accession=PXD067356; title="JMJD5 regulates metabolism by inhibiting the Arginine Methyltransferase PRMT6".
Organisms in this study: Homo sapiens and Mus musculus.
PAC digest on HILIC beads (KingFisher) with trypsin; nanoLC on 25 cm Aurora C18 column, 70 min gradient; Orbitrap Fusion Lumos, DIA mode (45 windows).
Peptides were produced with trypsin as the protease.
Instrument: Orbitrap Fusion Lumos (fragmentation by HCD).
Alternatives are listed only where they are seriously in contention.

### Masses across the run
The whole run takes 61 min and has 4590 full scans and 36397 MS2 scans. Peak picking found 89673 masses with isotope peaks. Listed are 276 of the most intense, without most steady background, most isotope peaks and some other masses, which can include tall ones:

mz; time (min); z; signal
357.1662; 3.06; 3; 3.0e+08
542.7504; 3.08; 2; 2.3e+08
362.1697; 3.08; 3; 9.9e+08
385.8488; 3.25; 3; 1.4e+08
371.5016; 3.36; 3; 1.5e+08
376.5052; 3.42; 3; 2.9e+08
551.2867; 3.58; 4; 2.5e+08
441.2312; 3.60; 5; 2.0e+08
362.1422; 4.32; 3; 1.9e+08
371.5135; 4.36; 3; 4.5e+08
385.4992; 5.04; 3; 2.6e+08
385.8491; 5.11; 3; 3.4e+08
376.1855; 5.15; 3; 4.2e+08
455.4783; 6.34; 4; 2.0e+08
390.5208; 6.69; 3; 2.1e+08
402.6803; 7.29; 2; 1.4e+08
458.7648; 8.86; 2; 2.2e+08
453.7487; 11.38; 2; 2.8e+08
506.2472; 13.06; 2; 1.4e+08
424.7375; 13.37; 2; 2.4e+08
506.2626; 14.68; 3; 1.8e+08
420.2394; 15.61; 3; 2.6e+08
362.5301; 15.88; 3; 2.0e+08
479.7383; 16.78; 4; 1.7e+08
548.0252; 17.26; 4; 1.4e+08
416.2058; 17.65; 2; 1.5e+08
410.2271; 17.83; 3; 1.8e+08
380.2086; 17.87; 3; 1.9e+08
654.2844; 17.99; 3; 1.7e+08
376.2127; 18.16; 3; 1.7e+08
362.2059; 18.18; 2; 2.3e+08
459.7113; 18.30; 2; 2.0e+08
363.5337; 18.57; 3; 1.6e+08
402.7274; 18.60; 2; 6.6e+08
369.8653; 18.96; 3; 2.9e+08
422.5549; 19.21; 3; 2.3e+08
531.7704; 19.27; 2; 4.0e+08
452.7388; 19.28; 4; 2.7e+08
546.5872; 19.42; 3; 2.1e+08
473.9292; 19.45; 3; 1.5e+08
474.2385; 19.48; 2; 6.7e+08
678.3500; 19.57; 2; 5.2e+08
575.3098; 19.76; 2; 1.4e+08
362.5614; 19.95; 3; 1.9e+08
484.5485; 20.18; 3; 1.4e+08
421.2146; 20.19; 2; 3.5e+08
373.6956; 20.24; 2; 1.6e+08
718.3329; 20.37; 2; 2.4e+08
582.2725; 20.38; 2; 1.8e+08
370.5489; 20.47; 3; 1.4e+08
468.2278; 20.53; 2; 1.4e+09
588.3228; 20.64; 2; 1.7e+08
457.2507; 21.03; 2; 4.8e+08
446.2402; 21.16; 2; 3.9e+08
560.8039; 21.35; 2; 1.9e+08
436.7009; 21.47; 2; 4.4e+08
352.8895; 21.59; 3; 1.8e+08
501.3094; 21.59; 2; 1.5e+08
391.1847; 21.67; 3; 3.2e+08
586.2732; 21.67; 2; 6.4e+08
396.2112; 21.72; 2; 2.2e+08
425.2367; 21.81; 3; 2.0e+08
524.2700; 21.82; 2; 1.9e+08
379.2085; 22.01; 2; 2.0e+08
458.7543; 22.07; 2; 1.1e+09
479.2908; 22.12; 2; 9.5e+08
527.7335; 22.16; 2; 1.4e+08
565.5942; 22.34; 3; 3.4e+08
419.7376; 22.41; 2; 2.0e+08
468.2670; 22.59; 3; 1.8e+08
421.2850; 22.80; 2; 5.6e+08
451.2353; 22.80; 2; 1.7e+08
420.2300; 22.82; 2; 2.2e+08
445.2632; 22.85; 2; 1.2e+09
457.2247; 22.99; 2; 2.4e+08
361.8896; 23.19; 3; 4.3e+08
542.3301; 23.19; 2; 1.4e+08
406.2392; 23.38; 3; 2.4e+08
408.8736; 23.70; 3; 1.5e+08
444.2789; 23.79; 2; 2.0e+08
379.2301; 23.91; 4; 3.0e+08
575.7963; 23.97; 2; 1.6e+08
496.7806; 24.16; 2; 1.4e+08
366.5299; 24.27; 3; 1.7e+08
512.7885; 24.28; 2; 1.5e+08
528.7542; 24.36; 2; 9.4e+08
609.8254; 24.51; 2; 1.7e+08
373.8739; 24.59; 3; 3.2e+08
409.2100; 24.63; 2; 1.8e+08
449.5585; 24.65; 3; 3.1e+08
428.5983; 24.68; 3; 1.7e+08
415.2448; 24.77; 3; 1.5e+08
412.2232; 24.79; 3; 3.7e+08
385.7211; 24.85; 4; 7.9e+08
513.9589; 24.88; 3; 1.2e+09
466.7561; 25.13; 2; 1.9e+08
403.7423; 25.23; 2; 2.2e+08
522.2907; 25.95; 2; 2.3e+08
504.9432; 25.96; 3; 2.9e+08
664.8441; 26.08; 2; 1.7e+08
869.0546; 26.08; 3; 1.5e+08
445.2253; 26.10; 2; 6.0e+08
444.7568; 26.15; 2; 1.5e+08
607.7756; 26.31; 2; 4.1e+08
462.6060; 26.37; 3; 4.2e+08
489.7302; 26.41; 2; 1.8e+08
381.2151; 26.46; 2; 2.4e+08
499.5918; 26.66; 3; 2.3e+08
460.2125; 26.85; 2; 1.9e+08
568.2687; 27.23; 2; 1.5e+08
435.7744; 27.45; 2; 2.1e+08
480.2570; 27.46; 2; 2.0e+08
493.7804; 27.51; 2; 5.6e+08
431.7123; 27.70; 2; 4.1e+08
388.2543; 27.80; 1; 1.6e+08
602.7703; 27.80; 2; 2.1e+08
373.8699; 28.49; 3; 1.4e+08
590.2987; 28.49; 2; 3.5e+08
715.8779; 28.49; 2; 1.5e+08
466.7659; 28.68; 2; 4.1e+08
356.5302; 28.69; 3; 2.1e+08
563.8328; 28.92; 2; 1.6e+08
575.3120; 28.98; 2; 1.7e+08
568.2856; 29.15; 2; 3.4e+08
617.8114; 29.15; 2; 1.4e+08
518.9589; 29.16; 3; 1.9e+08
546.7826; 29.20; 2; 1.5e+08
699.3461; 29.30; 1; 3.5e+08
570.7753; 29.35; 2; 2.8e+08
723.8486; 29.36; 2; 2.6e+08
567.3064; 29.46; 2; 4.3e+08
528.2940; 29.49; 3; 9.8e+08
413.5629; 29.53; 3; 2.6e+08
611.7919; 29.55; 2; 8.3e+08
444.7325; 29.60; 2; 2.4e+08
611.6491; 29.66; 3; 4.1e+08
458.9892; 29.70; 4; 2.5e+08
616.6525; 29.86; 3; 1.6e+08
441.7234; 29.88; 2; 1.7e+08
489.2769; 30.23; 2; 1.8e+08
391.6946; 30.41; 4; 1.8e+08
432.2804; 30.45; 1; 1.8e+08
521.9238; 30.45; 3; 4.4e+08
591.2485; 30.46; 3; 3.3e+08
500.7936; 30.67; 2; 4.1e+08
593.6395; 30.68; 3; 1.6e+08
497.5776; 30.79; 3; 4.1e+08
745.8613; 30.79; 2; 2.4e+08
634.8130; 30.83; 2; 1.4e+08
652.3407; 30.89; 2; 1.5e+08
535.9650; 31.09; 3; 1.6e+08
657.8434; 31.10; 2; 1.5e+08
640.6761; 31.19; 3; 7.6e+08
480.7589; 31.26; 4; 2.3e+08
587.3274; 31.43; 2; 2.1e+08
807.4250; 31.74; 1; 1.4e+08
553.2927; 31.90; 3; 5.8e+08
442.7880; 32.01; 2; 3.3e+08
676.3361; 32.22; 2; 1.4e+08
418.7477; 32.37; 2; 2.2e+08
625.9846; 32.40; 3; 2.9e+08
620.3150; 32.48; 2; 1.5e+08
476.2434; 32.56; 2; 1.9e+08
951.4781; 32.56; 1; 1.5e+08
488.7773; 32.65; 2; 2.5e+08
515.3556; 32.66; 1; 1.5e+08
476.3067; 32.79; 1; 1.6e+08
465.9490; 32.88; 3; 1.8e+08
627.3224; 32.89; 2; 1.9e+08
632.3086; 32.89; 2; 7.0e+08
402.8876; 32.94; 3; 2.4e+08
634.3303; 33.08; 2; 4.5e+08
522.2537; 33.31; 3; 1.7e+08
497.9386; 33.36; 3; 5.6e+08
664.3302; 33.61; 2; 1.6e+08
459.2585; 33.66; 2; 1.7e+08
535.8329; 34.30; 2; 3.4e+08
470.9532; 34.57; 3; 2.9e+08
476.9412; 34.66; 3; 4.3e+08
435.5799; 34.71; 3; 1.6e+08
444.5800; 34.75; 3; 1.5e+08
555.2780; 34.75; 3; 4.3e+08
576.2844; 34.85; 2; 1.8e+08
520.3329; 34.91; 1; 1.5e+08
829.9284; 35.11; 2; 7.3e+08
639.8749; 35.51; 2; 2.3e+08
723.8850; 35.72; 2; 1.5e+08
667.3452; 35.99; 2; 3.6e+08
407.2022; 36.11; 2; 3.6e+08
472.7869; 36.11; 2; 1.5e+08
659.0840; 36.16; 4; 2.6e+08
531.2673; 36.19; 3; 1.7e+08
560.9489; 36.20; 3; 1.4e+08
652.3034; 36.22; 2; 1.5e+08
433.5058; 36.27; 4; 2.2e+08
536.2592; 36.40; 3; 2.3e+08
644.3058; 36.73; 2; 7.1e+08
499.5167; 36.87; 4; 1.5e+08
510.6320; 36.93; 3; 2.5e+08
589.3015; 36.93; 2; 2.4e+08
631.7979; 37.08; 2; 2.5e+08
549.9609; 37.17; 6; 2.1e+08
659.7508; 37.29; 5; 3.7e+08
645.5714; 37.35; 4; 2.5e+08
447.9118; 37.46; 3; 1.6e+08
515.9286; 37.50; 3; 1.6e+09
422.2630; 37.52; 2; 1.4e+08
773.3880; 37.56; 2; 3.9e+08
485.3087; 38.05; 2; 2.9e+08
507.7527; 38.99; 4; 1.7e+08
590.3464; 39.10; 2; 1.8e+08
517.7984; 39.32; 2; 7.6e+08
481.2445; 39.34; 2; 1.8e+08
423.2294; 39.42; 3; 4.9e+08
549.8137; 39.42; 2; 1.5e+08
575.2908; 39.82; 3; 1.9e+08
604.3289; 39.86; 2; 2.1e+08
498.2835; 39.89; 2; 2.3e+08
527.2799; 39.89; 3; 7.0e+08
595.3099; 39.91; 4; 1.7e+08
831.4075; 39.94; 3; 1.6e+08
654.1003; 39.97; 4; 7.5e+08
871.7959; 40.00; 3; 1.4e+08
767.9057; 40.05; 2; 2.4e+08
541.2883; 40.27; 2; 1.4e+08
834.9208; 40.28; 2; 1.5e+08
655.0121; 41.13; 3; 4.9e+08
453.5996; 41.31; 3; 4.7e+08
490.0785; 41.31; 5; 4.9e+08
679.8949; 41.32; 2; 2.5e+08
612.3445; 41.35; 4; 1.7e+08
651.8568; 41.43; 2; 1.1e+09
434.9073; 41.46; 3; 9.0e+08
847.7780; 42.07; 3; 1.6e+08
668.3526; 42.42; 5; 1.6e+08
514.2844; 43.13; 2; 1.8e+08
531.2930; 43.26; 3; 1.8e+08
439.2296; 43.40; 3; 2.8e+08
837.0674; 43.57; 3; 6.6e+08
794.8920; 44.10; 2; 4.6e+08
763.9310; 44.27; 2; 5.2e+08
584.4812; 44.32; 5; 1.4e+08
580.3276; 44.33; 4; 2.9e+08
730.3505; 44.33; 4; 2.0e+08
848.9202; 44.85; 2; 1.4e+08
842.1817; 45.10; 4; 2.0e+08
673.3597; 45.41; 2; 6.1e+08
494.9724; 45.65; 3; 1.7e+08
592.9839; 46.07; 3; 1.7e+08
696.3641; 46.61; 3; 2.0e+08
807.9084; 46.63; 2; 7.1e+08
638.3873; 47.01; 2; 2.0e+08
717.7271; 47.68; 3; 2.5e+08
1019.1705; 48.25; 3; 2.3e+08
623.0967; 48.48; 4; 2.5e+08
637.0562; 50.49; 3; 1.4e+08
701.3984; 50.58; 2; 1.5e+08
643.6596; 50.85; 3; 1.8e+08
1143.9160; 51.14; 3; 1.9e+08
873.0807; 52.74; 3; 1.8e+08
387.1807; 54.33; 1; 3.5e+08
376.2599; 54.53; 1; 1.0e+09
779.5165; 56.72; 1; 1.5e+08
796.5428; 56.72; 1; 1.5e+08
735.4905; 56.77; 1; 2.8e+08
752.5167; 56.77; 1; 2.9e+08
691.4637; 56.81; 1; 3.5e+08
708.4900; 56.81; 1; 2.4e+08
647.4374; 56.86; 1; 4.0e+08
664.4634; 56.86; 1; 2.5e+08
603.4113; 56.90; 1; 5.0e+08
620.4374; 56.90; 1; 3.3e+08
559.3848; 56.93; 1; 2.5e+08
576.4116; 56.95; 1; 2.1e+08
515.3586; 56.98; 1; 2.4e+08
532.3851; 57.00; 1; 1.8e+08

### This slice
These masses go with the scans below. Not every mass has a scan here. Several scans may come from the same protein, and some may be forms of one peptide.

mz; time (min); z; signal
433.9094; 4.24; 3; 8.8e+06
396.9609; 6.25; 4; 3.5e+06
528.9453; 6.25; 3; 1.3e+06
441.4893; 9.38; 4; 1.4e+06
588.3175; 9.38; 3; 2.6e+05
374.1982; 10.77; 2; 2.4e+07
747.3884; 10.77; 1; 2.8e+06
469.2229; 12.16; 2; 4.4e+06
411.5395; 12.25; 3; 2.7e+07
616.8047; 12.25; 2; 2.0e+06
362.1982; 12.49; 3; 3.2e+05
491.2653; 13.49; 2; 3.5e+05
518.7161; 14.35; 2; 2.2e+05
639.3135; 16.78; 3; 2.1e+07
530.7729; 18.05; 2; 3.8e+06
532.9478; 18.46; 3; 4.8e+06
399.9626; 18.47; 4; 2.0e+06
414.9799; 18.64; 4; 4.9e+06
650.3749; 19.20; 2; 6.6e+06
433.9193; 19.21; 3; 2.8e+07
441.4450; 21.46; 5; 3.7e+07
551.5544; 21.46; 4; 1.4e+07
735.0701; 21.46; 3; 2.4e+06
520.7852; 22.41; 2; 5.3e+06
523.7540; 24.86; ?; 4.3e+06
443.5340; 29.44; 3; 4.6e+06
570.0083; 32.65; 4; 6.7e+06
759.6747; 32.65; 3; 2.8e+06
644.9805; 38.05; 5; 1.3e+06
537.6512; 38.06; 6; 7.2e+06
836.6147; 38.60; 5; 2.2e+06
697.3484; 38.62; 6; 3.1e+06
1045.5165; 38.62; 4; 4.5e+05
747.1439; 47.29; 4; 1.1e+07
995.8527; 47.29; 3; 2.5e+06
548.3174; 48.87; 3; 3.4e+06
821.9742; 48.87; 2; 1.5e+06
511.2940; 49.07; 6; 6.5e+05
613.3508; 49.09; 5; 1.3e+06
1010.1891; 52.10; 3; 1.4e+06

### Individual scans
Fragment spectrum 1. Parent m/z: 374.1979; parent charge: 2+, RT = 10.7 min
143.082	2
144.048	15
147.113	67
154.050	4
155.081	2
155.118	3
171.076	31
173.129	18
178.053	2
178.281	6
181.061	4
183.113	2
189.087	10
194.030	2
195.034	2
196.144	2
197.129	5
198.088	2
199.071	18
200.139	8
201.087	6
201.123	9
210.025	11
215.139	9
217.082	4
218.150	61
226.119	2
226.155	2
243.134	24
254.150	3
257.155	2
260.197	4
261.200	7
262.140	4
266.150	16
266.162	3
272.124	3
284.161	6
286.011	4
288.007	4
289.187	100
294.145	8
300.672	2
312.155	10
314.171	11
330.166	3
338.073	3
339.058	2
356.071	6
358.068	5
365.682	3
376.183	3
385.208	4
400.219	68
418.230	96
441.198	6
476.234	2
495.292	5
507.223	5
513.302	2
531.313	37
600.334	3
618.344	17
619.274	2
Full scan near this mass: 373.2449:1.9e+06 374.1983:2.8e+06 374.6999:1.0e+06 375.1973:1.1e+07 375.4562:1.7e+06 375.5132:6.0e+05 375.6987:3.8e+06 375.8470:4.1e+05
Interpreted peaks: 147.113 (y1+) | 218.150 (y2+) | 289.187 (y3+) | 418.230 (y4+) | 531.313 (y5+) | 266.162 (y5++) | 618.344 (y6+) | 217.082 (b2+) | 330.166 (b3+) | 200.139 (y2-H2O+) | 201.123 (y2-NH3+) | 400.219 (y4-H2O+) | 513.302 (y5-H2O+) | 257.155 (y5-H2O++) | 600.334 (y6-H2O+) | 300.672 (y6-H2O++) | 199.071 (b2-H2O+) | 312.155 (b3-H2O+) | 441.198 (b4-H2O+) | 189.087 (a2+) | 365.682 (precursor-NH3++) | 143.082 (int AA) | 201.087 (int EA) | 215.139 (int LE-CO) | 243.134 (int LE) | 272.124 (int EAA) | 314.171 (int LEA) | 385.208 (int LEAA)
Interpretation: ESLEAAK, 99%

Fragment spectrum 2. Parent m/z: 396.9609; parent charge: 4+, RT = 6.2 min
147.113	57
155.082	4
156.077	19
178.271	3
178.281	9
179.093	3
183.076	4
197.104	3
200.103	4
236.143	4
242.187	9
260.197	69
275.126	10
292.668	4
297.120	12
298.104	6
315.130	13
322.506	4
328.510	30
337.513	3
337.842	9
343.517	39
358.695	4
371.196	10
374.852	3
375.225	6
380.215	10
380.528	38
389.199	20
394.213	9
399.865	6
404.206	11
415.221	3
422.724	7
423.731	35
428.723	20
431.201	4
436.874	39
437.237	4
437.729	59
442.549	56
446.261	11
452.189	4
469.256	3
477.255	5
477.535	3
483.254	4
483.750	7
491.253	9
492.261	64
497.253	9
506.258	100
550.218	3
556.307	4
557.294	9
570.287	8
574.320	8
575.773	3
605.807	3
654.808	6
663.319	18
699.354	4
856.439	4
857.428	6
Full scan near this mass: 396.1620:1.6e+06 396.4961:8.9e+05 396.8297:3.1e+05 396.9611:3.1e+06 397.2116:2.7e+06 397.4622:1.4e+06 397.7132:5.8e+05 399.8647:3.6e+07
Interpreted peaks: 147.113 (y1+) | 260.197 (y2+) | 375.225 (y3+) | 446.261 (y4+) | 574.320 (y5+) | 236.143 (b4++) | 358.695 (b7++) | 394.213 (b8++) | 437.729 (b9++) | 506.258 (b10++) | 337.842 (b10+++) | 570.287 (b11++) | 380.528 (b11+++) | 605.807 (b12++) | 404.206 (b12+++) | 663.319 (b13++) | 442.549 (b13+++) | 242.187 (y2-H2O+) | 556.307 (y5-H2O+) | 557.294 (y5-NH3+) | 699.354 (b7-NH3+) | 856.439 (b9-H2O+) | 857.428 (b9-NH3+) | 428.723 (b9-H2O++) | 497.253 (b10-H2O++) | 654.808 (b13-NH3++) | 200.103 (int QA) | 315.130 (int QAD) | 452.189 (int HQAD)
Interpretation: SARRSASASHQADIK, 99%

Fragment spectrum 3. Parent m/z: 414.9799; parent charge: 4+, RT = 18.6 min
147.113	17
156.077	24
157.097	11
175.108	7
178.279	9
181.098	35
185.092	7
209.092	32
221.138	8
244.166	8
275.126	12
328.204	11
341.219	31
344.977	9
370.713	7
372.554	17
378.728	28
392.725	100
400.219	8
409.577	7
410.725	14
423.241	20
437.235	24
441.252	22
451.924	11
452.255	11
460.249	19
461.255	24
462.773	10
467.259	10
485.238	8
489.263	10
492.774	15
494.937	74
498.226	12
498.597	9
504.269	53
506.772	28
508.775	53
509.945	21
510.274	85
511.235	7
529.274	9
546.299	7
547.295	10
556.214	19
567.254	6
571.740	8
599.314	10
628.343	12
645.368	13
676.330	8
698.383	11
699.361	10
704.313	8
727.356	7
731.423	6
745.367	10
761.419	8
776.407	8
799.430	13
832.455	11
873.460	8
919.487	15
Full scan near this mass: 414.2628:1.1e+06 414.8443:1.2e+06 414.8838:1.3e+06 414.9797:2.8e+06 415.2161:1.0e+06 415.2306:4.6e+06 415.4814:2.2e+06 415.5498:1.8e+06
Interpreted peaks: 147.113 (y1+) | 546.299 (y4+) | 645.368 (y5+) | 776.407 (y6+) | 873.460 (y7+) | 437.235 (y7++) | 221.138 (b3++) | 328.204 (b5++) | 392.725 (b6++) | 441.252 (b7++) | 506.772 (b8++) | 423.241 (b10+++) | 461.255 (b11+++) | 504.269 (b12+++) | 529.274 (y4-NH3+) | 628.343 (y5-NH3+) | 547.295 (b9-H2O++) | 410.725 (precursor-NH3++++) | 727.356 (int PMVRNE)
Interpretation: RQRLTEPMVRNEK, 99%
Likely interfering peptide: EPPSAYKEPPK, charge 3, m/z 414.88; its peaks: 244.166 (y2+) | 341.219 (y3+) | 761.419 (y6+) | 832.455 (y7+) | 919.487 (y8+)

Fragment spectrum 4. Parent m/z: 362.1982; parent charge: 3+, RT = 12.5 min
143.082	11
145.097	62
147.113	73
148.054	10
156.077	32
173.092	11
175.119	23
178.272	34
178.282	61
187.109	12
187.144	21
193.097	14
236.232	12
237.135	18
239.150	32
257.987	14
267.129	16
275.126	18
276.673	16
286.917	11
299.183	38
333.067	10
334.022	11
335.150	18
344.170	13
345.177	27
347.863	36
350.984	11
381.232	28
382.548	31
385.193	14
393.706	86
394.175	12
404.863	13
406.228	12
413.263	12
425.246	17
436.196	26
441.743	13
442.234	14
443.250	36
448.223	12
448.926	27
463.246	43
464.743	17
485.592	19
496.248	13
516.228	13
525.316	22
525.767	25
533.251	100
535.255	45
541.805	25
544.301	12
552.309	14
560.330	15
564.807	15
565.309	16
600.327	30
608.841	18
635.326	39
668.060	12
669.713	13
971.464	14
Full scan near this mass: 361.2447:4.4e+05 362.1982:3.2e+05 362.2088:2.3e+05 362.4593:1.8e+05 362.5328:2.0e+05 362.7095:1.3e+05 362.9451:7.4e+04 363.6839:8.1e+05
Interpreted peaks: 175.119 (y1+) | 335.150 (y2+) | 436.196 (y3+) | 533.251 (y4+) | 267.129 (y4++) | 345.177 (y5++) | 393.706 (y6++) | 143.082 (b1+) | 299.183 (b2+) | 276.673 (b4++) | 516.228 (y4-NH3+) | 385.193 (y6-NH3++) | 463.246 (y7-NH3++)
Interpretation: (+43.01)-VRPRPTC(+57.02)R, 85% or anything else, 15%

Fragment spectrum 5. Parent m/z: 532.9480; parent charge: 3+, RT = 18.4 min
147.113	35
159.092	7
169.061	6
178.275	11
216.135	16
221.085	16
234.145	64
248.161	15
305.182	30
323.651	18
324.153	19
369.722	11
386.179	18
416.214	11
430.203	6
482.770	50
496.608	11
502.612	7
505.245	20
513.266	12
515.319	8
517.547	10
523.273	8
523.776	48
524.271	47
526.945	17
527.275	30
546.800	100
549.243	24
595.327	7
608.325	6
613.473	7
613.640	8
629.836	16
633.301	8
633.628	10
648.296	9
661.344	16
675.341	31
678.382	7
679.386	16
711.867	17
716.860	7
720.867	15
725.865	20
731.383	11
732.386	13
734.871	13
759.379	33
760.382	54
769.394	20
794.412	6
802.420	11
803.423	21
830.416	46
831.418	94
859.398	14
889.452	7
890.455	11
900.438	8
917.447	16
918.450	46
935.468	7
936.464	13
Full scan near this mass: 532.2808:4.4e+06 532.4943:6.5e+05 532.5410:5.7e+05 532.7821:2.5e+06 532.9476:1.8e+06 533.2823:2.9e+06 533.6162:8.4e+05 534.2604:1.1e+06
Interpreted peaks: 147.113 (y1+) | 248.161 (y2+) | 505.245 (y4+) | 633.301 (y5+) | 859.398 (y7+) | 430.203 (y7++) | 720.867 (y13++) | 369.722 (b7++) | 482.770 (b9++) | 546.800 (b10++) | 595.327 (b11++) | 675.341 (b12++) | 725.865 (b13++) | 711.867 (y13-H2O++) | 608.325 (b6-NH3+) | 716.860 (b13-H2O++) | 526.945 (precursor-H2O+++) | 527.275 (precursor-NH3+++)
Interpretation: RPARGSLPEQPC(+57.02)TK, 99%
Likely interfering peptide: NRDYPLASK, charge 2, m/z 532.28; its peaks: 234.145 (y2+) | 305.182 (y3+) | 386.179 (b3+) | 515.319 (y5+) | 549.243 (b4+) | 678.382 (y6+) | 759.379 (b6+) | 830.416 (b7+) | 917.447 (b8+)

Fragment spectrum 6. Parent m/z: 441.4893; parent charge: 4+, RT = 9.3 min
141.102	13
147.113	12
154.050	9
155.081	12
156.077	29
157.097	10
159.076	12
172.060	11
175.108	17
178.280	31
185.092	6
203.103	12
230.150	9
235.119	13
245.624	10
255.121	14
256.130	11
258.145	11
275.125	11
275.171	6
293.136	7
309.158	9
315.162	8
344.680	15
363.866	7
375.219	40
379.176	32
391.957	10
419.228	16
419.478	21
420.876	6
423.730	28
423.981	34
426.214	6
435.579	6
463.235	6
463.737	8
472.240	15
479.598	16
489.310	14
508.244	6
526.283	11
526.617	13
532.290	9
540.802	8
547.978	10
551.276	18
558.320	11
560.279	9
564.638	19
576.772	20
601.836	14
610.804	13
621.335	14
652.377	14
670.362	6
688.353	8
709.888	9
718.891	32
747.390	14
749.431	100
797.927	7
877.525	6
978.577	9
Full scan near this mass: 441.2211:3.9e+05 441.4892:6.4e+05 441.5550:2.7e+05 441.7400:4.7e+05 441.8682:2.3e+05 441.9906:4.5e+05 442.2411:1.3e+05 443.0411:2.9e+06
Interpreted peaks: 147.113 (y1+) | 489.310 (y4+) | 652.377 (y5+) | 749.431 (y6+) | 375.219 (y6++) | 877.525 (y7+) | 978.577 (y8+) | 558.320 (y9++) | 601.836 (y10++) | 670.362 (y11++) | 718.891 (y12++) | 479.598 (y12+++) | 797.927 (y14++) | 532.290 (y14+++) | 564.638 (y15+++) | 423.730 (y15++++) | 709.888 (y12-H2O++) | 309.158 (b4-H2O+) | 141.102 (a2+) | 256.130 (int PGT) | 688.353 (int PHSHTK) | 423.981 (y15++++ isotope)
Interpretation: APGTPHSHTKPYVRSK, 99%

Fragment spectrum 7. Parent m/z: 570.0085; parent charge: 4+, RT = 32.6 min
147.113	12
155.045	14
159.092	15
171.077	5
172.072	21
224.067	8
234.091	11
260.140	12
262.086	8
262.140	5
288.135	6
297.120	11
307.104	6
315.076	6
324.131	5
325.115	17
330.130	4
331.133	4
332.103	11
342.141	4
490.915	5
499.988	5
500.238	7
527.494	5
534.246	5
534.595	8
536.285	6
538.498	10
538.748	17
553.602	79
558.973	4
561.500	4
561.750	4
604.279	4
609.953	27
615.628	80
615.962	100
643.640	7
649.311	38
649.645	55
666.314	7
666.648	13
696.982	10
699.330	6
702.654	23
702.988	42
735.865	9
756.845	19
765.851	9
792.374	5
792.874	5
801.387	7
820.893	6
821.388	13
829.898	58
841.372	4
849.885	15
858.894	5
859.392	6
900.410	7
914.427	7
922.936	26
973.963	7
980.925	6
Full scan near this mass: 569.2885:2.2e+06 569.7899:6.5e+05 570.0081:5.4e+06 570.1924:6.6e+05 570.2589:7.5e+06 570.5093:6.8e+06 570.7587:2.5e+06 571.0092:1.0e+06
Interpreted peaks: 147.113 (y1+) | 262.140 (y2+) | 735.865 (y12++) | 490.915 (y12+++) | 801.387 (y13++) | 534.595 (y13+++) | 829.898 (y14++) | 553.602 (y14+++) | 922.936 (y15++) | 615.628 (y15+++) | 649.311 (y16+++) | 702.654 (y17+++) | 172.072 (b2+) | 332.103 (b3+) | 792.874 (y13-NH3++) | 820.893 (y14-H2O++) | 821.388 (y14-NH3++) | 914.427 (y15-NH3++) | 155.045 (b2-NH3+) | 315.076 (b3-NH3+) | 234.091 (int C(+57.02)T-CO) | 260.140 (int TW-CO) | 262.086 (int C(+57.02)T) | 288.135 (int TW) | 159.092 (Imm-W) | 615.962 (y15+++ isotope) | 649.645 (y16+++ isotope) | 702.988 (y17+++ isotope)
Interpretation: GNC(+57.02)TWGMNC(+57.02)R(+14.02)FIHPGVNDK, 90%

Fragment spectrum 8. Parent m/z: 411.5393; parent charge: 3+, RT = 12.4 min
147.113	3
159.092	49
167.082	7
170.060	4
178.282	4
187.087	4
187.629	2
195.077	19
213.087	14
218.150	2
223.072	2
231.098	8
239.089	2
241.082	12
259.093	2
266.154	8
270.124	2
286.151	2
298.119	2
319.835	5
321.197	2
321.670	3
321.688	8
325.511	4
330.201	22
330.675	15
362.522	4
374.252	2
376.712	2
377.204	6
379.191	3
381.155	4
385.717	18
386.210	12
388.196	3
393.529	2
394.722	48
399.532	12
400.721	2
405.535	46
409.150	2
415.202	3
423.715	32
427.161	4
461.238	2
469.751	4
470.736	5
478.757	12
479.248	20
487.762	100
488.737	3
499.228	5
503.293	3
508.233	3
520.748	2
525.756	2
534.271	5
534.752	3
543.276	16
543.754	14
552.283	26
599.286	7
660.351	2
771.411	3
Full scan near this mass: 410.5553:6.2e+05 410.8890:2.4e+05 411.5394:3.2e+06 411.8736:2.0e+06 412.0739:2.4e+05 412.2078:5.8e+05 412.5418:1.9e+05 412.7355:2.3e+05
Interpreted peaks: 147.113 (y1+) | 218.150 (y2+) | 374.252 (y3+) | 187.629 (y3++) | 503.293 (y4+) | 330.201 (y5++) | 394.722 (y6++) | 487.762 (y7++) | 325.511 (y7+++) | 552.283 (y8++) | 259.093 (b2+) | 508.233 (b7++) | 543.754 (b8++) | 321.197 (y5-H2O++) | 321.688 (y5-NH3++) | 771.411 (y6-NH3+) | 385.717 (y6-H2O++) | 386.210 (y6-NH3++) | 478.757 (y7-H2O++) | 479.248 (y7-NH3++) | 543.276 (y8-H2O++) | 241.082 (b2-H2O+) | 427.161 (b3-H2O+) | 499.228 (b7-H2O++) | 534.752 (b8-H2O++) | 231.098 (a2+) | 405.535 (precursor-H2O+++) | 286.151 (int ER) | 159.092 (Imm-W)
Interpretation: EEWERERAK, 99%

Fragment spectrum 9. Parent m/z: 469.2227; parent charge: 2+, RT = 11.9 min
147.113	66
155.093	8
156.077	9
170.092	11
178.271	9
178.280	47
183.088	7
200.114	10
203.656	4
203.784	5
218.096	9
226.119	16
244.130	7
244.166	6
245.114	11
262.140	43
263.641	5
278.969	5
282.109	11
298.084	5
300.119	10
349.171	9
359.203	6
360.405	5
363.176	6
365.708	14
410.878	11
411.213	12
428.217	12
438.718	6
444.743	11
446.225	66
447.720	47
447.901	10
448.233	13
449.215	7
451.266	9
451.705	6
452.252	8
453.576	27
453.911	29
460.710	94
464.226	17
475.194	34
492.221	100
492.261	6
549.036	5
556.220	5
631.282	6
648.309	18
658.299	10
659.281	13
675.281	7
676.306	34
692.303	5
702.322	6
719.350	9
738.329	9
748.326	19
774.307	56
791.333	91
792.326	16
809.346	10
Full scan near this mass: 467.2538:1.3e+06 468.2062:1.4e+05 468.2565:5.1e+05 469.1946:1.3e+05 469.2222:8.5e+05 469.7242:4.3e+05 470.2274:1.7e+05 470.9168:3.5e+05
Interpreted peaks: 147.113 (y1+) | 262.140 (y2+) | 349.171 (y3+) | 446.225 (y4+) | 738.329 (y6+) | 200.114 (b1+) | 363.176 (b2+) | 492.221 (b3+) | 676.306 (b5+) | 791.333 (b6+) | 244.130 (y2-H2O+) | 245.114 (y2-NH3+) | 428.217 (y4-H2O+) | 475.194 (b3-NH3+) | 658.299 (b5-H2O+) | 659.281 (b5-NH3+) | 774.307 (b6-NH3+) | 464.226 (a3+) | 648.309 (a5+) | 460.710 (precursor-NH3++) | 282.109 (int PSD-H2O) | 300.119 (int PSD)
Interpretation: (+43.01)-RYEPSDK, 90%

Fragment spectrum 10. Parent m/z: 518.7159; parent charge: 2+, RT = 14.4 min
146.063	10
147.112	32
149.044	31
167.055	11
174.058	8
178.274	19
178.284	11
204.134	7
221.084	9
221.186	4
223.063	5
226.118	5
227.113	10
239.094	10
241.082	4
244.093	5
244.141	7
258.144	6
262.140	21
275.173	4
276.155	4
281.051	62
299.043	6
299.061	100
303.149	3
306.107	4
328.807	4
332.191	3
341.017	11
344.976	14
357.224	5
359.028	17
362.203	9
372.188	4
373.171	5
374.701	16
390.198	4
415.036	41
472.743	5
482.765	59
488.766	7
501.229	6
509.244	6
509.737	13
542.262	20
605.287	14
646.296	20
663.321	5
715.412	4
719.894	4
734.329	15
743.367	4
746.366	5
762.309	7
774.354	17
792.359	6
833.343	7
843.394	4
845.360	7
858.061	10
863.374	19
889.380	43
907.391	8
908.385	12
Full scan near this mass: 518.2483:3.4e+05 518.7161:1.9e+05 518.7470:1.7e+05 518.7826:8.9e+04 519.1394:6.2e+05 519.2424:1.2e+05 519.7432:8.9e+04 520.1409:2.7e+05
Interpreted peaks: 147.112 (y1+) | 275.173 (y2+) | 362.203 (y3+) | 605.287 (y5+) | 303.149 (y5++) | 734.329 (y6+) | 863.374 (y7+) | 174.058 (b1+) | 258.144 (y2-NH3+) | 845.360 (y7-H2O+) | 146.063 (a1+)
Interpretation: (+42.01)-MEENESQK, 90%

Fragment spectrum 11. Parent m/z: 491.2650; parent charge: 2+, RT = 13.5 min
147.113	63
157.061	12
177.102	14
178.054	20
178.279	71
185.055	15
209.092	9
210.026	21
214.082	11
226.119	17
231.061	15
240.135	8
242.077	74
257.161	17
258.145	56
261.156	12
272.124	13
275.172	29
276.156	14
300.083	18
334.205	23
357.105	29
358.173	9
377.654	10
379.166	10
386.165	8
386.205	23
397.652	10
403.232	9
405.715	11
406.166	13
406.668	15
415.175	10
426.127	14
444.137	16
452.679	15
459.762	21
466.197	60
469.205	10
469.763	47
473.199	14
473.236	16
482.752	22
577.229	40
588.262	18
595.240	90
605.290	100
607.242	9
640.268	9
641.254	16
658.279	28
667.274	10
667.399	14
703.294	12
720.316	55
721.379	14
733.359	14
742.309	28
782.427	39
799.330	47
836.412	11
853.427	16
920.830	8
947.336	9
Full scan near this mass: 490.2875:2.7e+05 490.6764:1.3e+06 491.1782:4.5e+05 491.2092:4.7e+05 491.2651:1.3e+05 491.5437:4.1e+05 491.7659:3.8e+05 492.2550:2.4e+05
Interpreted peaks: 147.113 (y1+) | 261.156 (y2+) | 667.399 (y5+) | 334.205 (y5++) | 782.427 (y6+) | 721.379 (b6+) | 482.752 (precursor-NH3++)
Interpretation: (+43.01)-GVDIRHNK, 35% or anything else, 65%

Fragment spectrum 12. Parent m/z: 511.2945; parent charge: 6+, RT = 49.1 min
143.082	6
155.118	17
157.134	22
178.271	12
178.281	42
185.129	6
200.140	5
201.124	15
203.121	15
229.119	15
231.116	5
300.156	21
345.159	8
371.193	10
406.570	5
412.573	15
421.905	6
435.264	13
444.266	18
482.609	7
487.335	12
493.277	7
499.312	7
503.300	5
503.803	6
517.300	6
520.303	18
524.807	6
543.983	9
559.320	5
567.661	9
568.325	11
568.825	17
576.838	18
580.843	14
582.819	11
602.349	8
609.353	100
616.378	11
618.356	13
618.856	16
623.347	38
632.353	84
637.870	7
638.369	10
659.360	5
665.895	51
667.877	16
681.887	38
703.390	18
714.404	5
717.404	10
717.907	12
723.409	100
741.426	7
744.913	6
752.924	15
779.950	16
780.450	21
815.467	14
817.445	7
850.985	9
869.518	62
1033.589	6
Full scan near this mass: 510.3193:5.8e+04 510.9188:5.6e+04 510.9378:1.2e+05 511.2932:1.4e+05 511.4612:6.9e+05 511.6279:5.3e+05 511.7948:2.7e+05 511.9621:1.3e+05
Interpreted peaks: 487.335 (y4+) | 616.378 (y5+) | 869.518 (y8+) | 435.264 (y8++) | 499.312 (y9++) | 580.843 (y10++) | 609.353 (y11++) | 406.570 (y11+++) | 665.895 (y12++) | 444.266 (y12+++) | 723.409 (y13++) | 482.609 (y13+++) | 779.950 (y14++) | 520.303 (y14+++) | 815.467 (y15++) | 543.983 (y15+++) | 850.985 (y16++) | 567.661 (y16+++) | 231.116 (b2+) | 345.159 (b3+) | 524.807 (b9++) | 568.325 (b10++) | 632.353 (b11++) | 421.905 (b11+++) | 681.887 (b12++) | 717.404 (b13++) | 752.924 (b14++) | 200.140 (y3-NH3++) | 714.404 (y13-H2O++) | 559.320 (b10-H2O++) | 623.347 (b11-H2O++) | 203.121 (a2+) | 143.082 (int AA) | 157.134 (int IA-CO) | 185.129 (int IA) | 201.124 (int LD-CO) | 229.119 (int LD) | 300.156 (int ALD) | 371.193 (int AALD) | 717.907 (b13++ isotope) | 780.450 (y14++ isotope)
Interpretation: VMNILHRIASQVAALDLGYKPGVEAIRK, 99%

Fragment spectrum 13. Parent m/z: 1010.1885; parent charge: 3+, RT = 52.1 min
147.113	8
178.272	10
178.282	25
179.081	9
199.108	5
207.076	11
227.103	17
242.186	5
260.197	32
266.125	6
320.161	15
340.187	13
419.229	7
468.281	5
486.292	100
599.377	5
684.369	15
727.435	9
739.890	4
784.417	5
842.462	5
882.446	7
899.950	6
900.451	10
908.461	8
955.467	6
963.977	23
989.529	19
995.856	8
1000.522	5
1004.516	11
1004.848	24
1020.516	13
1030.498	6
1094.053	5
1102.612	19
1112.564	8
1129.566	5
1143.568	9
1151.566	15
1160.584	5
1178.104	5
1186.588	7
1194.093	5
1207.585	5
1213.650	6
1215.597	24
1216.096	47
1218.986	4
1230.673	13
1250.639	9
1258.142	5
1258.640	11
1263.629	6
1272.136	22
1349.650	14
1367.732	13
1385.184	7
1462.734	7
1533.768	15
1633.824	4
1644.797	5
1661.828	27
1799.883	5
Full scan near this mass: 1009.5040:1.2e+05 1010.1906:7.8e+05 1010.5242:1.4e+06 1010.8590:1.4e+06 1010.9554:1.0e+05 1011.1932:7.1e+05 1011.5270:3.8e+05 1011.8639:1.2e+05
Interpreted peaks: 147.113 (y1+) | 260.197 (y2+) | 486.292 (y4+) | 599.377 (y5+) | 727.435 (y6+) | 842.462 (y7+) | 989.529 (y8+) | 1102.612 (y9+) | 1230.673 (y10+) | 1367.732 (y11+) | 684.369 (y11++) | 207.076 (b1+) | 320.161 (b2+) | 419.229 (b3+) | 1030.498 (b8+) | 1129.566 (b9+) | 1186.588 (b10+) | 1349.650 (b11+) | 1462.734 (b12+) | 1533.768 (b13+) | 1661.828 (b14+) | 899.950 (b15++) | 963.977 (b16++) | 1020.516 (b17++) | 1094.053 (b18++) | 1151.566 (b19++) | 1215.597 (b20++) | 1272.136 (b21++) | 1385.184 (b23++) | 242.186 (y2-H2O+) | 468.281 (y4-H2O+) | 1213.650 (y10-NH3+) | 739.890 (y12-NH3++) | 1644.797 (b14-NH3+) | 955.467 (b16-NH3++) | 1263.629 (b21-NH3++) | 179.081 (a1+) | 1633.824 (a14+) | 1004.516 (precursor-NH3+++) | 199.108 (int EP-CO) | 227.103 (int EP) | 266.125 (int QH) | 340.187 (int IPE) | 900.451 (b15++ isotope) | 1004.848 (precursor-NH3+++ isotope) | 1216.096 (b20++ isotope)
Interpretation: (+43.01)-YIVNEPRDVGYLAQHQLFDQIPELK, 80% or anything else, 20%

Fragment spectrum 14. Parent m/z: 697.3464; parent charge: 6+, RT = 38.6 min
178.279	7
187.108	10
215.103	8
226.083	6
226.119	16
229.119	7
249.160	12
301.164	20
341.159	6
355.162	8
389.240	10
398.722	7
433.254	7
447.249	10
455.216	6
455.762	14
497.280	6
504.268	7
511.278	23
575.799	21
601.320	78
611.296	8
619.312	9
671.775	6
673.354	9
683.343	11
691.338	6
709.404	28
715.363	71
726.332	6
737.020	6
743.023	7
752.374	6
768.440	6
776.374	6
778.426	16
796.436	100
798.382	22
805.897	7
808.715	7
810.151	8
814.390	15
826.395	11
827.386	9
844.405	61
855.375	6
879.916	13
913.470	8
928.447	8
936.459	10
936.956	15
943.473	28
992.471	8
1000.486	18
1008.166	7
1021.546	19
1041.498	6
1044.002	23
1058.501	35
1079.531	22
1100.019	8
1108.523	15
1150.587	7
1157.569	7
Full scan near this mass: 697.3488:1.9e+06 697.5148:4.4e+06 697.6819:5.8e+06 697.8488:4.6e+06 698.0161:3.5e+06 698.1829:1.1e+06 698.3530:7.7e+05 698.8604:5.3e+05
Interpreted peaks: 389.240 (y3+) | 504.268 (y4+) | 601.320 (y5+) | 301.164 (y5++) | 715.363 (y6+) | 844.405 (y7+) | 943.473 (y8+) | 1058.501 (y9+) | 1157.569 (y10+) | 814.390 (y21+++) | 433.254 (b3+) | 709.404 (b5+) | 796.436 (b6+) | 398.722 (b6++) | 447.249 (b7++) | 1021.546 (b8+) | 511.278 (b8++) | 1150.587 (b9+) | 575.799 (b9++) | 619.312 (b10++) | 683.343 (b12++) | 1008.166 (b26+++) | 1079.531 (b28+++) | 826.395 (y7-H2O+) | 827.386 (y7-NH3+) | 778.426 (b6-H2O+) | 249.160 (a2+) | 768.440 (a6+) | 187.108 (int VD-CO) | 215.103 (int VD) | 226.119 (int PQ) | 229.119 (int VE) | 355.162 (int PQE) | 455.216 (int PDLE)
Interpretation: YIRLYSPQESGALYPHDTHLLHNTSQVDVENPDLEK, 99%

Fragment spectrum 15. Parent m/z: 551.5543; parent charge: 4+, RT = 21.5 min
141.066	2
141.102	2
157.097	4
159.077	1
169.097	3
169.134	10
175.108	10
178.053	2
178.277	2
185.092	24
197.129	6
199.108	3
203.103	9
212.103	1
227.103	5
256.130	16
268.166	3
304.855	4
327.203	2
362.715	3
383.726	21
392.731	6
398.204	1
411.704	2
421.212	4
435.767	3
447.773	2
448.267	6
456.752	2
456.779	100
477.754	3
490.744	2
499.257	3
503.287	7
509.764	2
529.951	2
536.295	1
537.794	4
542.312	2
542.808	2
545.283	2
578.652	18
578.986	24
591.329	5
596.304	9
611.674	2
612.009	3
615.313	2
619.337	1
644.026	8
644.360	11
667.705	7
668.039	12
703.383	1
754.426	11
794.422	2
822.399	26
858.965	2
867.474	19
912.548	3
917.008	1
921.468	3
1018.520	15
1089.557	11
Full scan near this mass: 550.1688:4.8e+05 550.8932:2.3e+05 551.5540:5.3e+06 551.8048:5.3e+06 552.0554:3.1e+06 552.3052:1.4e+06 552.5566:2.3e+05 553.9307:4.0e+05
Interpreted peaks: 912.548 (y7+) | 456.779 (y7++) | 304.855 (y7+++) | 591.329 (y10++) | 754.426 (y13++) | 503.287 (y13+++) | 867.474 (y15++) | 578.652 (y15+++) | 917.008 (y16++) | 611.674 (y16+++) | 644.026 (y17+++) | 667.705 (y18+++) | 203.103 (b2+) | 447.773 (y7-H2O++) | 448.267 (y7-NH3++) | 858.965 (y15-NH3++) | 185.092 (b2-H2O+) | 256.130 (b3-H2O+) | 175.108 (a2+) | 141.102 (int AP-CO) | 169.097 (int AP) | 169.134 (int PV-CO) | 197.129 (int PV) | 199.108 (int PT) | 227.103 (int PE) | 268.166 (int APV) | 327.203 (int PTK) | 398.204 (int KPGD) | 596.304 (int PTKPGD) | 578.986 (y15+++ isotope) | 612.009 (y16+++ isotope) | 644.360 (y17+++ isotope) | 668.039 (y18+++ isotope)
Interpretation: TTAPVPEPTKPGDPREARRK, 90%

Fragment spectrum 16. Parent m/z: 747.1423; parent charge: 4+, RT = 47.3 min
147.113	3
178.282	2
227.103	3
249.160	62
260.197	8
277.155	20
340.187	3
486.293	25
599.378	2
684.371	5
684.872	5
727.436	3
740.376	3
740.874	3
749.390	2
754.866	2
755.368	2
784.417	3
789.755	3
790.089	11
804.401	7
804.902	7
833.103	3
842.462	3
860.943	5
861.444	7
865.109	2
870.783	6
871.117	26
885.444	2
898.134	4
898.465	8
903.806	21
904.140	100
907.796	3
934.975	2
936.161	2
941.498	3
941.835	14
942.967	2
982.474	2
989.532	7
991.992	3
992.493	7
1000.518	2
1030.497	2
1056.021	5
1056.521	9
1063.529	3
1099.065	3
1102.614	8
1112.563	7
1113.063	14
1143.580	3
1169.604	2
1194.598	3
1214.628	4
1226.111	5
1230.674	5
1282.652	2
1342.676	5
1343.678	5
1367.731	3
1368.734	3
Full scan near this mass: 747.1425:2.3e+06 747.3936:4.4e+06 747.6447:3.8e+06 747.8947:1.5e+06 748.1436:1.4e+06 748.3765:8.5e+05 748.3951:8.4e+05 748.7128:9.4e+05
Interpreted peaks: 147.113 (y1+) | 260.197 (y2+) | 486.293 (y4+) | 599.378 (y5+) | 727.436 (y6+) | 842.462 (y7+) | 989.532 (y8+) | 1102.614 (y9+) | 1230.674 (y10+) | 1367.731 (y11+) | 684.371 (y11++) | 789.755 (y20+++) | 870.783 (y22+++) | 903.806 (y23+++) | 941.498 (y24+++) | 277.155 (b2+) | 1143.580 (b10+) | 249.160 (a2+) | 340.187 (int IPE) | 684.872 (y11++ isotope) | 1368.734 (y11+ isotope)
Interpretation: YIVNEPRDVGYLAQHQLFDQIPELK, 99%

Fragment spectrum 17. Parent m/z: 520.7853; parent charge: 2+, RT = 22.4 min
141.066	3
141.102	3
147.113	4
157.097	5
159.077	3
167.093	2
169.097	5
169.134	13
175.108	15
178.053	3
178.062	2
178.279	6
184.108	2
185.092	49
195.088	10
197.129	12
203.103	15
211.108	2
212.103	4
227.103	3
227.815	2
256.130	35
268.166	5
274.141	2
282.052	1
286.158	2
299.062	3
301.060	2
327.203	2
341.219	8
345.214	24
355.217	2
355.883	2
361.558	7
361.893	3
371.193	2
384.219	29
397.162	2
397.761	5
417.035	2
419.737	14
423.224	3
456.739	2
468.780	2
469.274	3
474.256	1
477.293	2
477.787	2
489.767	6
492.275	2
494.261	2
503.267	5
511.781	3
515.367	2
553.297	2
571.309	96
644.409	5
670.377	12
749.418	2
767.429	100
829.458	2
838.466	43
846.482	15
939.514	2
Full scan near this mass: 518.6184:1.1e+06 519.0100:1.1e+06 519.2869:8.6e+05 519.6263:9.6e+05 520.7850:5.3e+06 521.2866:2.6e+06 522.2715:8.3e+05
Interpreted peaks: 147.113 (y1+) | 345.214 (y3+) | 474.256 (y4+) | 571.309 (y5+) | 286.158 (y5++) | 670.377 (y6+) | 767.429 (y7+) | 384.219 (y7++) | 838.466 (y8+) | 419.737 (y8++) | 939.514 (y9+) | 203.103 (b2+) | 274.141 (b3+) | 371.193 (b4+) | 327.203 (y3-H2O+) | 553.297 (y5-H2O+) | 749.418 (y7-H2O+) | 185.092 (b2-H2O+) | 256.130 (b3-H2O+) | 175.108 (a2+) | 511.781 (precursor-H2O++) | 141.102 (int AP-CO) | 169.097 (int AP) | 169.134 (int PV-CO) | 197.129 (int PV) | 227.103 (int PE) | 268.166 (int APV) | 423.224 (int PVPE)
Interpretation: TTAPVPEPTK, 99%

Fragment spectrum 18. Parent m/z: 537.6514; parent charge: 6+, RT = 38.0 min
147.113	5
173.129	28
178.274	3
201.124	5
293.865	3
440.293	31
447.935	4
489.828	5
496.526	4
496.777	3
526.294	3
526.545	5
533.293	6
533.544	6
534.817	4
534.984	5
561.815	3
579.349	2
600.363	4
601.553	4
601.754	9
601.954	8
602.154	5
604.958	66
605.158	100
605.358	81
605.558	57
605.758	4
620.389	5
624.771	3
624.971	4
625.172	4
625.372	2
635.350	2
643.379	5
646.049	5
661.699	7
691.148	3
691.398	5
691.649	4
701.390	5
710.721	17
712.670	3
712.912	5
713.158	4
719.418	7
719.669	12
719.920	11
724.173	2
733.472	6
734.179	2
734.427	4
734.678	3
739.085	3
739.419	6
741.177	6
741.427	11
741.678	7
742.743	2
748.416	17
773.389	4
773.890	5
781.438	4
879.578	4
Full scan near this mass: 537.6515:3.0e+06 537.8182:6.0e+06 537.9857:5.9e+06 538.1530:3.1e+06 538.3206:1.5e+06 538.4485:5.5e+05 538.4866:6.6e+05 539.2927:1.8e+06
Interpreted peaks: 147.113 (y1+) | 879.578 (y8+) | 440.293 (y8++) | 293.865 (y8+++) | 489.828 (y9++) | 600.363 (y15+++) | 646.049 (y16+++) | 201.124 (b2+) | 579.349 (b10++) | 643.379 (b11++) | 661.699 (b16+++) | 710.721 (b17+++) | 748.416 (b18+++) | 781.438 (b19+++) | 173.129 (a2+) | 534.817 (precursor-NH3^6) | 620.389 (int PGRPVI) | 534.984 (precursor-NH3^6 isotope)
Interpretation: TVPRLHRPSLQHFREQFLVPGRPVILK, 90%

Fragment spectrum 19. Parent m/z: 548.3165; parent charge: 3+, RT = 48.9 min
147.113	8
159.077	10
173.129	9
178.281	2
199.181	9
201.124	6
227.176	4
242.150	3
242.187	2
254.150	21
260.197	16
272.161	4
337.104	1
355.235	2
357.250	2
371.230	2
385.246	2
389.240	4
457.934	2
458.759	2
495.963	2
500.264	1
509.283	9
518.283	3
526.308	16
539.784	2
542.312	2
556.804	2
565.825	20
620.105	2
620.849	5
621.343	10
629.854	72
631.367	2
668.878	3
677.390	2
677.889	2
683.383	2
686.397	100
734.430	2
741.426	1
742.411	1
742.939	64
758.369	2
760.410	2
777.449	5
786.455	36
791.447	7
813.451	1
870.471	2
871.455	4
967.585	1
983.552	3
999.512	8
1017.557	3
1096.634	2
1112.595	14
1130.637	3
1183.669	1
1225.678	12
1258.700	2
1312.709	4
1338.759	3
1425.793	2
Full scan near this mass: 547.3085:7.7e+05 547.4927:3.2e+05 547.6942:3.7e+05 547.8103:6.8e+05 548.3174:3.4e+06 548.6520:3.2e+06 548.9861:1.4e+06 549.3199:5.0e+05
Interpreted peaks: 147.113 (y1+) | 260.197 (y2+) | 389.240 (y3+) | 518.283 (y4+) | 631.367 (y5+) | 760.410 (y6+) | 458.759 (y7++) | 1017.557 (y8+) | 509.283 (y8++) | 1130.637 (y9+) | 565.825 (y9++) | 1258.700 (y10+) | 629.854 (y10++) | 686.397 (y11++) | 457.934 (y11+++) | 742.939 (y12++) | 786.455 (y13++) | 159.077 (b2+) | 272.161 (b3+) | 385.246 (b4+) | 242.187 (y2-H2O+) | 371.230 (y3-H2O+) | 620.849 (y10-H2O++) | 621.343 (y10-NH3++) | 677.390 (y11-H2O++) | 677.889 (y11-NH3++) | 734.430 (y12-NH3++) | 777.449 (y13-H2O++) | 254.150 (b3-H2O+) | 357.250 (a4+) | 542.312 (precursor-H2O+++) | 173.129 (int SL-CO) | 199.181 (int LL-CO) | 201.124 (int SL) | 227.176 (int LL) | 242.150 (int LQ) | 355.235 (int LLQ)
Interpretation: ASLLQLTRELEELK, 99%

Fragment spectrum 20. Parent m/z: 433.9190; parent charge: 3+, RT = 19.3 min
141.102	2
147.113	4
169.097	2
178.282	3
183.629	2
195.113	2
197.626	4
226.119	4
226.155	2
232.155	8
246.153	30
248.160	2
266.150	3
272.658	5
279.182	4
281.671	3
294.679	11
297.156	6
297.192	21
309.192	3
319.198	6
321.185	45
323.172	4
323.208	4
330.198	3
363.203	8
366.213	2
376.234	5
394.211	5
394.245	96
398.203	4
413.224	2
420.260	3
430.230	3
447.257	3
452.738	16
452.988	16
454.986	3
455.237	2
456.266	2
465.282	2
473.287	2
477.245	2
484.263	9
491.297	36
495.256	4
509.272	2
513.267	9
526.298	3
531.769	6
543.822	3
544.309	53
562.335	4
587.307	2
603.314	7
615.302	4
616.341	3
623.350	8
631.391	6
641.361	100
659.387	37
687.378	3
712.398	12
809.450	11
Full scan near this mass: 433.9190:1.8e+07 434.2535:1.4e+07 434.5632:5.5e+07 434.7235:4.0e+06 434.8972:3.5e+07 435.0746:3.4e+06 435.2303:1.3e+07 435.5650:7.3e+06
Interpreted peaks: 147.113 (y1+) | 248.160 (y2+) | 319.198 (y3+) | 447.257 (y4+) | 544.309 (y5+) | 272.658 (y5++) | 641.361 (y6+) | 321.185 (y6++) | 712.398 (y7+) | 809.450 (y8+) | 226.155 (b2+) | 297.192 (b3+) | 394.245 (b4+) | 197.626 (b4++) | 491.297 (b5+) | 246.153 (b5++) | 294.679 (b6++) | 659.387 (b7+) | 330.198 (b7++) | 430.230 (y4-NH3+) | 526.298 (y5-H2O+) | 623.350 (y6-H2O+) | 279.182 (b3-H2O+) | 376.234 (b4-H2O+) | 473.287 (b5-H2O+) | 631.391 (a7+) | 141.102 (int PA-CO) | 169.097 (int PA) | 195.113 (int PP) | 226.119 (int PQ) | 266.150 (int PAP) | 297.156 (int PQA) | 323.172 (int PPQ) | 363.203 (int PAPP) | 394.211 (int APPQ) | 398.203 (int PQAT) | 495.256 (int PPQAT)
Interpretation: KPAPPPAPPQATK, 99%
Likely interfering peptide: NRAAAMANNLQK, charge 3, m/z 434.56; its peaks: 413.224 (b4+) | 484.263 (b5+) | 615.302 (b6+) | 616.341 (y5+) | 687.378 (y6+)

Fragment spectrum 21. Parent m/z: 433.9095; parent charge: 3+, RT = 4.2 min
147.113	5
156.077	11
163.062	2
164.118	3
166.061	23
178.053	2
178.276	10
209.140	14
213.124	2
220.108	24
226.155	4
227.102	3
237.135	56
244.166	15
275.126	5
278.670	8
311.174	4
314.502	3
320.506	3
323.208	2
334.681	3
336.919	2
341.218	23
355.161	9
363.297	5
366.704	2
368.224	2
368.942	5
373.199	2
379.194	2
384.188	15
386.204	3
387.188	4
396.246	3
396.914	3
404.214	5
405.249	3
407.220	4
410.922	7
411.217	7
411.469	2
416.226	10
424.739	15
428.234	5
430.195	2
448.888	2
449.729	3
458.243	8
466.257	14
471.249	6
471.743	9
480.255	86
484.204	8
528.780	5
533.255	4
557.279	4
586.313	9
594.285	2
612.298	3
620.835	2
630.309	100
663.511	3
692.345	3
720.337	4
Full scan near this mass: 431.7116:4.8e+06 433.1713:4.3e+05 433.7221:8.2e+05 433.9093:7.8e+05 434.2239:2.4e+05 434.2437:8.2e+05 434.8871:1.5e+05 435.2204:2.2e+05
Interpreted peaks: 147.113 (y1+) | 244.166 (y2+) | 341.218 (y3+) | 278.670 (b4++) | 416.226 (b7++) | 480.255 (b8++) | 528.780 (b9++) | 226.155 (y2-H2O+) | 323.208 (y3-H2O+) | 407.220 (b7-H2O++) | 471.249 (b8-H2O++) | 471.743 (b8-NH3++) | 428.234 (precursor-NH3+++)
Interpretation: RKRDSSTQPPK, 99%

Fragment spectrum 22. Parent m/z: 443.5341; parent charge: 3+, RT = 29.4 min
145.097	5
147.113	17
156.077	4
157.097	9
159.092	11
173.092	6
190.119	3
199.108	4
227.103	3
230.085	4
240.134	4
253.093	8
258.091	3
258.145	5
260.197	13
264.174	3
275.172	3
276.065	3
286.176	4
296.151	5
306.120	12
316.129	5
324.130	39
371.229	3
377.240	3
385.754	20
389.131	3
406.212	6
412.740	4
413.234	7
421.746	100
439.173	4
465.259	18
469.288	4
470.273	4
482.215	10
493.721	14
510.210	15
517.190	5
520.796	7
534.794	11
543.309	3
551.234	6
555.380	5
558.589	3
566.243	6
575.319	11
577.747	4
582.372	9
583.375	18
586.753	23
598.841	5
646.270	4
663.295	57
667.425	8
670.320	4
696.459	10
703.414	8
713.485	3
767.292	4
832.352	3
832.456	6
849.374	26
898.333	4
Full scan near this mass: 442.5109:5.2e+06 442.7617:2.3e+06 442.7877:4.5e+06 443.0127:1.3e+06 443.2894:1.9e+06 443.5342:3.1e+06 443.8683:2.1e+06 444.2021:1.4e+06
Interpreted peaks: 147.113 (y1+) | 275.172 (y2+) | 406.212 (y3+) | 566.243 (y4+) | 663.295 (y5+) | 849.374 (y6+) | 493.721 (y7++) | 551.234 (y8++) | 586.753 (y9++) | 157.097 (b2+) | 258.145 (y2-NH3+) | 646.270 (y5-NH3+) | 832.352 (y6-NH3+) | 577.747 (y9-H2O++) | 324.130 (int ADH) | 389.131 (int PC(+57.02)M) | 439.173 (int DHW) | 510.210 (int ADHW) | 517.190 (int PC(+57.02)MQ) | 159.092 (Imm-W)
Interpretation: GVADHWPC(+57.02)MQK, 99%

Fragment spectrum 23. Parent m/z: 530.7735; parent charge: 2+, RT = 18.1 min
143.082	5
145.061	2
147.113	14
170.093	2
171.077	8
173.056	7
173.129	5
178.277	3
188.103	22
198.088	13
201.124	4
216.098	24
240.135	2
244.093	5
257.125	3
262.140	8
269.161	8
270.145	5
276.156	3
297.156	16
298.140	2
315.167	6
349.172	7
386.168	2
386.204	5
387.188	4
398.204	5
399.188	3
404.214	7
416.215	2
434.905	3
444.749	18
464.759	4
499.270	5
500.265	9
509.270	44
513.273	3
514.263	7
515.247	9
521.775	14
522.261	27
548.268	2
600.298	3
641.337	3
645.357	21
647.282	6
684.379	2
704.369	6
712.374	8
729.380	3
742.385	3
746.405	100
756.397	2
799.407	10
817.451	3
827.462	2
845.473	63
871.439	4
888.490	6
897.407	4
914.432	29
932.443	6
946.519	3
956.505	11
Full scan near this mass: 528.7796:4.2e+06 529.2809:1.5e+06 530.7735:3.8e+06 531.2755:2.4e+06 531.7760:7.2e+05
Interpreted peaks: 147.113 (y1+) | 262.140 (y2+) | 548.268 (y5+) | 513.273 (b4+) | 641.337 (b5+) | 742.385 (b6+) | 799.407 (b7+) | 914.432 (b8+) | 897.407 (b8-NH3+) | 522.261 (precursor-NH3++)
Interpretation: LERNQTGDK, 95%

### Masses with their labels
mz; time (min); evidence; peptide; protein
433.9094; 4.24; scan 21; RKRDSSTQPPK; ZC3H18
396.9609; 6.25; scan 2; SARRSASASHQADIK; LBR
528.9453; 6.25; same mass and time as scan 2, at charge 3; SARRSASASHQADIK; LBR
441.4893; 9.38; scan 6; APGTPHSHTKPYVRSK; RPL18
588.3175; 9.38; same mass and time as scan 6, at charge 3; APGTPHSHTKPYVRSK; RPL18
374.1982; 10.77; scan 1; ESLEAAK; ZC3H18
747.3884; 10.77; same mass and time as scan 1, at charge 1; ESLEAAK; ZC3H18
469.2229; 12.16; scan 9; (+43.01)-RYEPSDK; ZC3H18
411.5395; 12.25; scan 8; EEWERERAK; ZC3H18
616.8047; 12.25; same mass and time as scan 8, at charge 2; EEWERERAK; ZC3H18
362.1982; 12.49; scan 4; (+43.01)-VRPRPTC(+57.02)R; ZC3H18
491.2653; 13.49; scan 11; (+43.01)-GVDIRHNK (only a guess); RPL18, if the peptide is right
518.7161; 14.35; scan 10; (+42.01)-MEENESQK; KIAA1217
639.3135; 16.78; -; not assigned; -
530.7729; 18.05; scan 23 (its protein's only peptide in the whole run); LERNQTGDK; Zfp975 (rests on one peptide)
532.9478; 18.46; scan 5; RPARGSLPEQPC(+57.02)TK; KDM8
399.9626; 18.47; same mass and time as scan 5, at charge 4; RPARGSLPEQPC(+57.02)TK; KDM8
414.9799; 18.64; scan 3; RQRLTEPMVRNEK; NDUFS1
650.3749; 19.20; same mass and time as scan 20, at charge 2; KPAPPPAPPQATK; ZC3H18
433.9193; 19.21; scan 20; KPAPPPAPPQATK; ZC3H18
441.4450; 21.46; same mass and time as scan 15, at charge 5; TTAPVPEPTKPGDPREARRK; ZC3H18
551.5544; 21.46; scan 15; TTAPVPEPTKPGDPREARRK; ZC3H18
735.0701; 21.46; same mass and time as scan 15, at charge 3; TTAPVPEPTKPGDPREARRK; ZC3H18
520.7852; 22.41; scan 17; TTAPVPEPTK; ZC3H18
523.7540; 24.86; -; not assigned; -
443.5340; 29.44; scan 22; GVADHWPC(+57.02)MQK; KDM8
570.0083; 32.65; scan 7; GNC(+57.02)TWGMNC(+57.02)R(+14.02)FIHPGVNDK; ZC3H18
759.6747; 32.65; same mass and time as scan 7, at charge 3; GNC(+57.02)TWGMNC(+57.02)R(+14.02)FIHPGVNDK; ZC3H18
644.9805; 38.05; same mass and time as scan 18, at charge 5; TVPRLHRPSLQHFREQFLVPGRPVILK; KDM8
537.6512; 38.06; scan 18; TVPRLHRPSLQHFREQFLVPGRPVILK; KDM8
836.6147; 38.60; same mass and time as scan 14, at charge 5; YIRLYSPQESGALYPHDTHLLHNTSQVDVENPDLEK; KDM8
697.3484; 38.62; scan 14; YIRLYSPQESGALYPHDTHLLHNTSQVDVENPDLEK; KDM8
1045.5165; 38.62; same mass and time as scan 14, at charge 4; YIRLYSPQESGALYPHDTHLLHNTSQVDVENPDLEK; KDM8
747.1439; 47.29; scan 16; YIVNEPRDVGYLAQHQLFDQIPELK; KDM8
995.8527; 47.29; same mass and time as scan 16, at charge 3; YIVNEPRDVGYLAQHQLFDQIPELK; KDM8
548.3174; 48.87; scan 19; ASLLQLTRELEELK; SPC24
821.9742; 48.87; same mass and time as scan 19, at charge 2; ASLLQLTRELEELK; SPC24
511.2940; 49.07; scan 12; VMNILHRIASQVAALDLGYKPGVEAIRK; NDUFS1
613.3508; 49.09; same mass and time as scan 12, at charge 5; VMNILHRIASQVAALDLGYKPGVEAIRK; NDUFS1
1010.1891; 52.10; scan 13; (+43.01)-YIVNEPRDVGYLAQHQLFDQIPELK (uncertain); KDM8, if the peptide is right

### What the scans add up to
- Scans 1, 4, 7, 8, 9, 15, 17, 20 and 21: 9 peptides of Zinc finger CCCH domain-containing protein 18 (ZC3H18, Q86VM9). These scans cover residues 178-184, 218-225, 230-248, 451-459, 639-671, 770-780 and 832-838 of its 953 residues.
- Scans 3 and 12: 2 peptides of NADH-ubiquinone oxidoreductase 75 kDa subunit, mitochondrial (NDUFS1, P28331). These scans cover residues 299-311 and 512-539 of its 727 residues.
- Scans 5, 14, 16, 18 and 22: 5 peptides of Bifunctional peptidase and arginyl-hydroxylase JMJD5 (KDM8, Q8N371). These scans cover residues 153-166, 183-220, 262-286 and 337-372 of its 416 residues. Scan 13 may belong here too.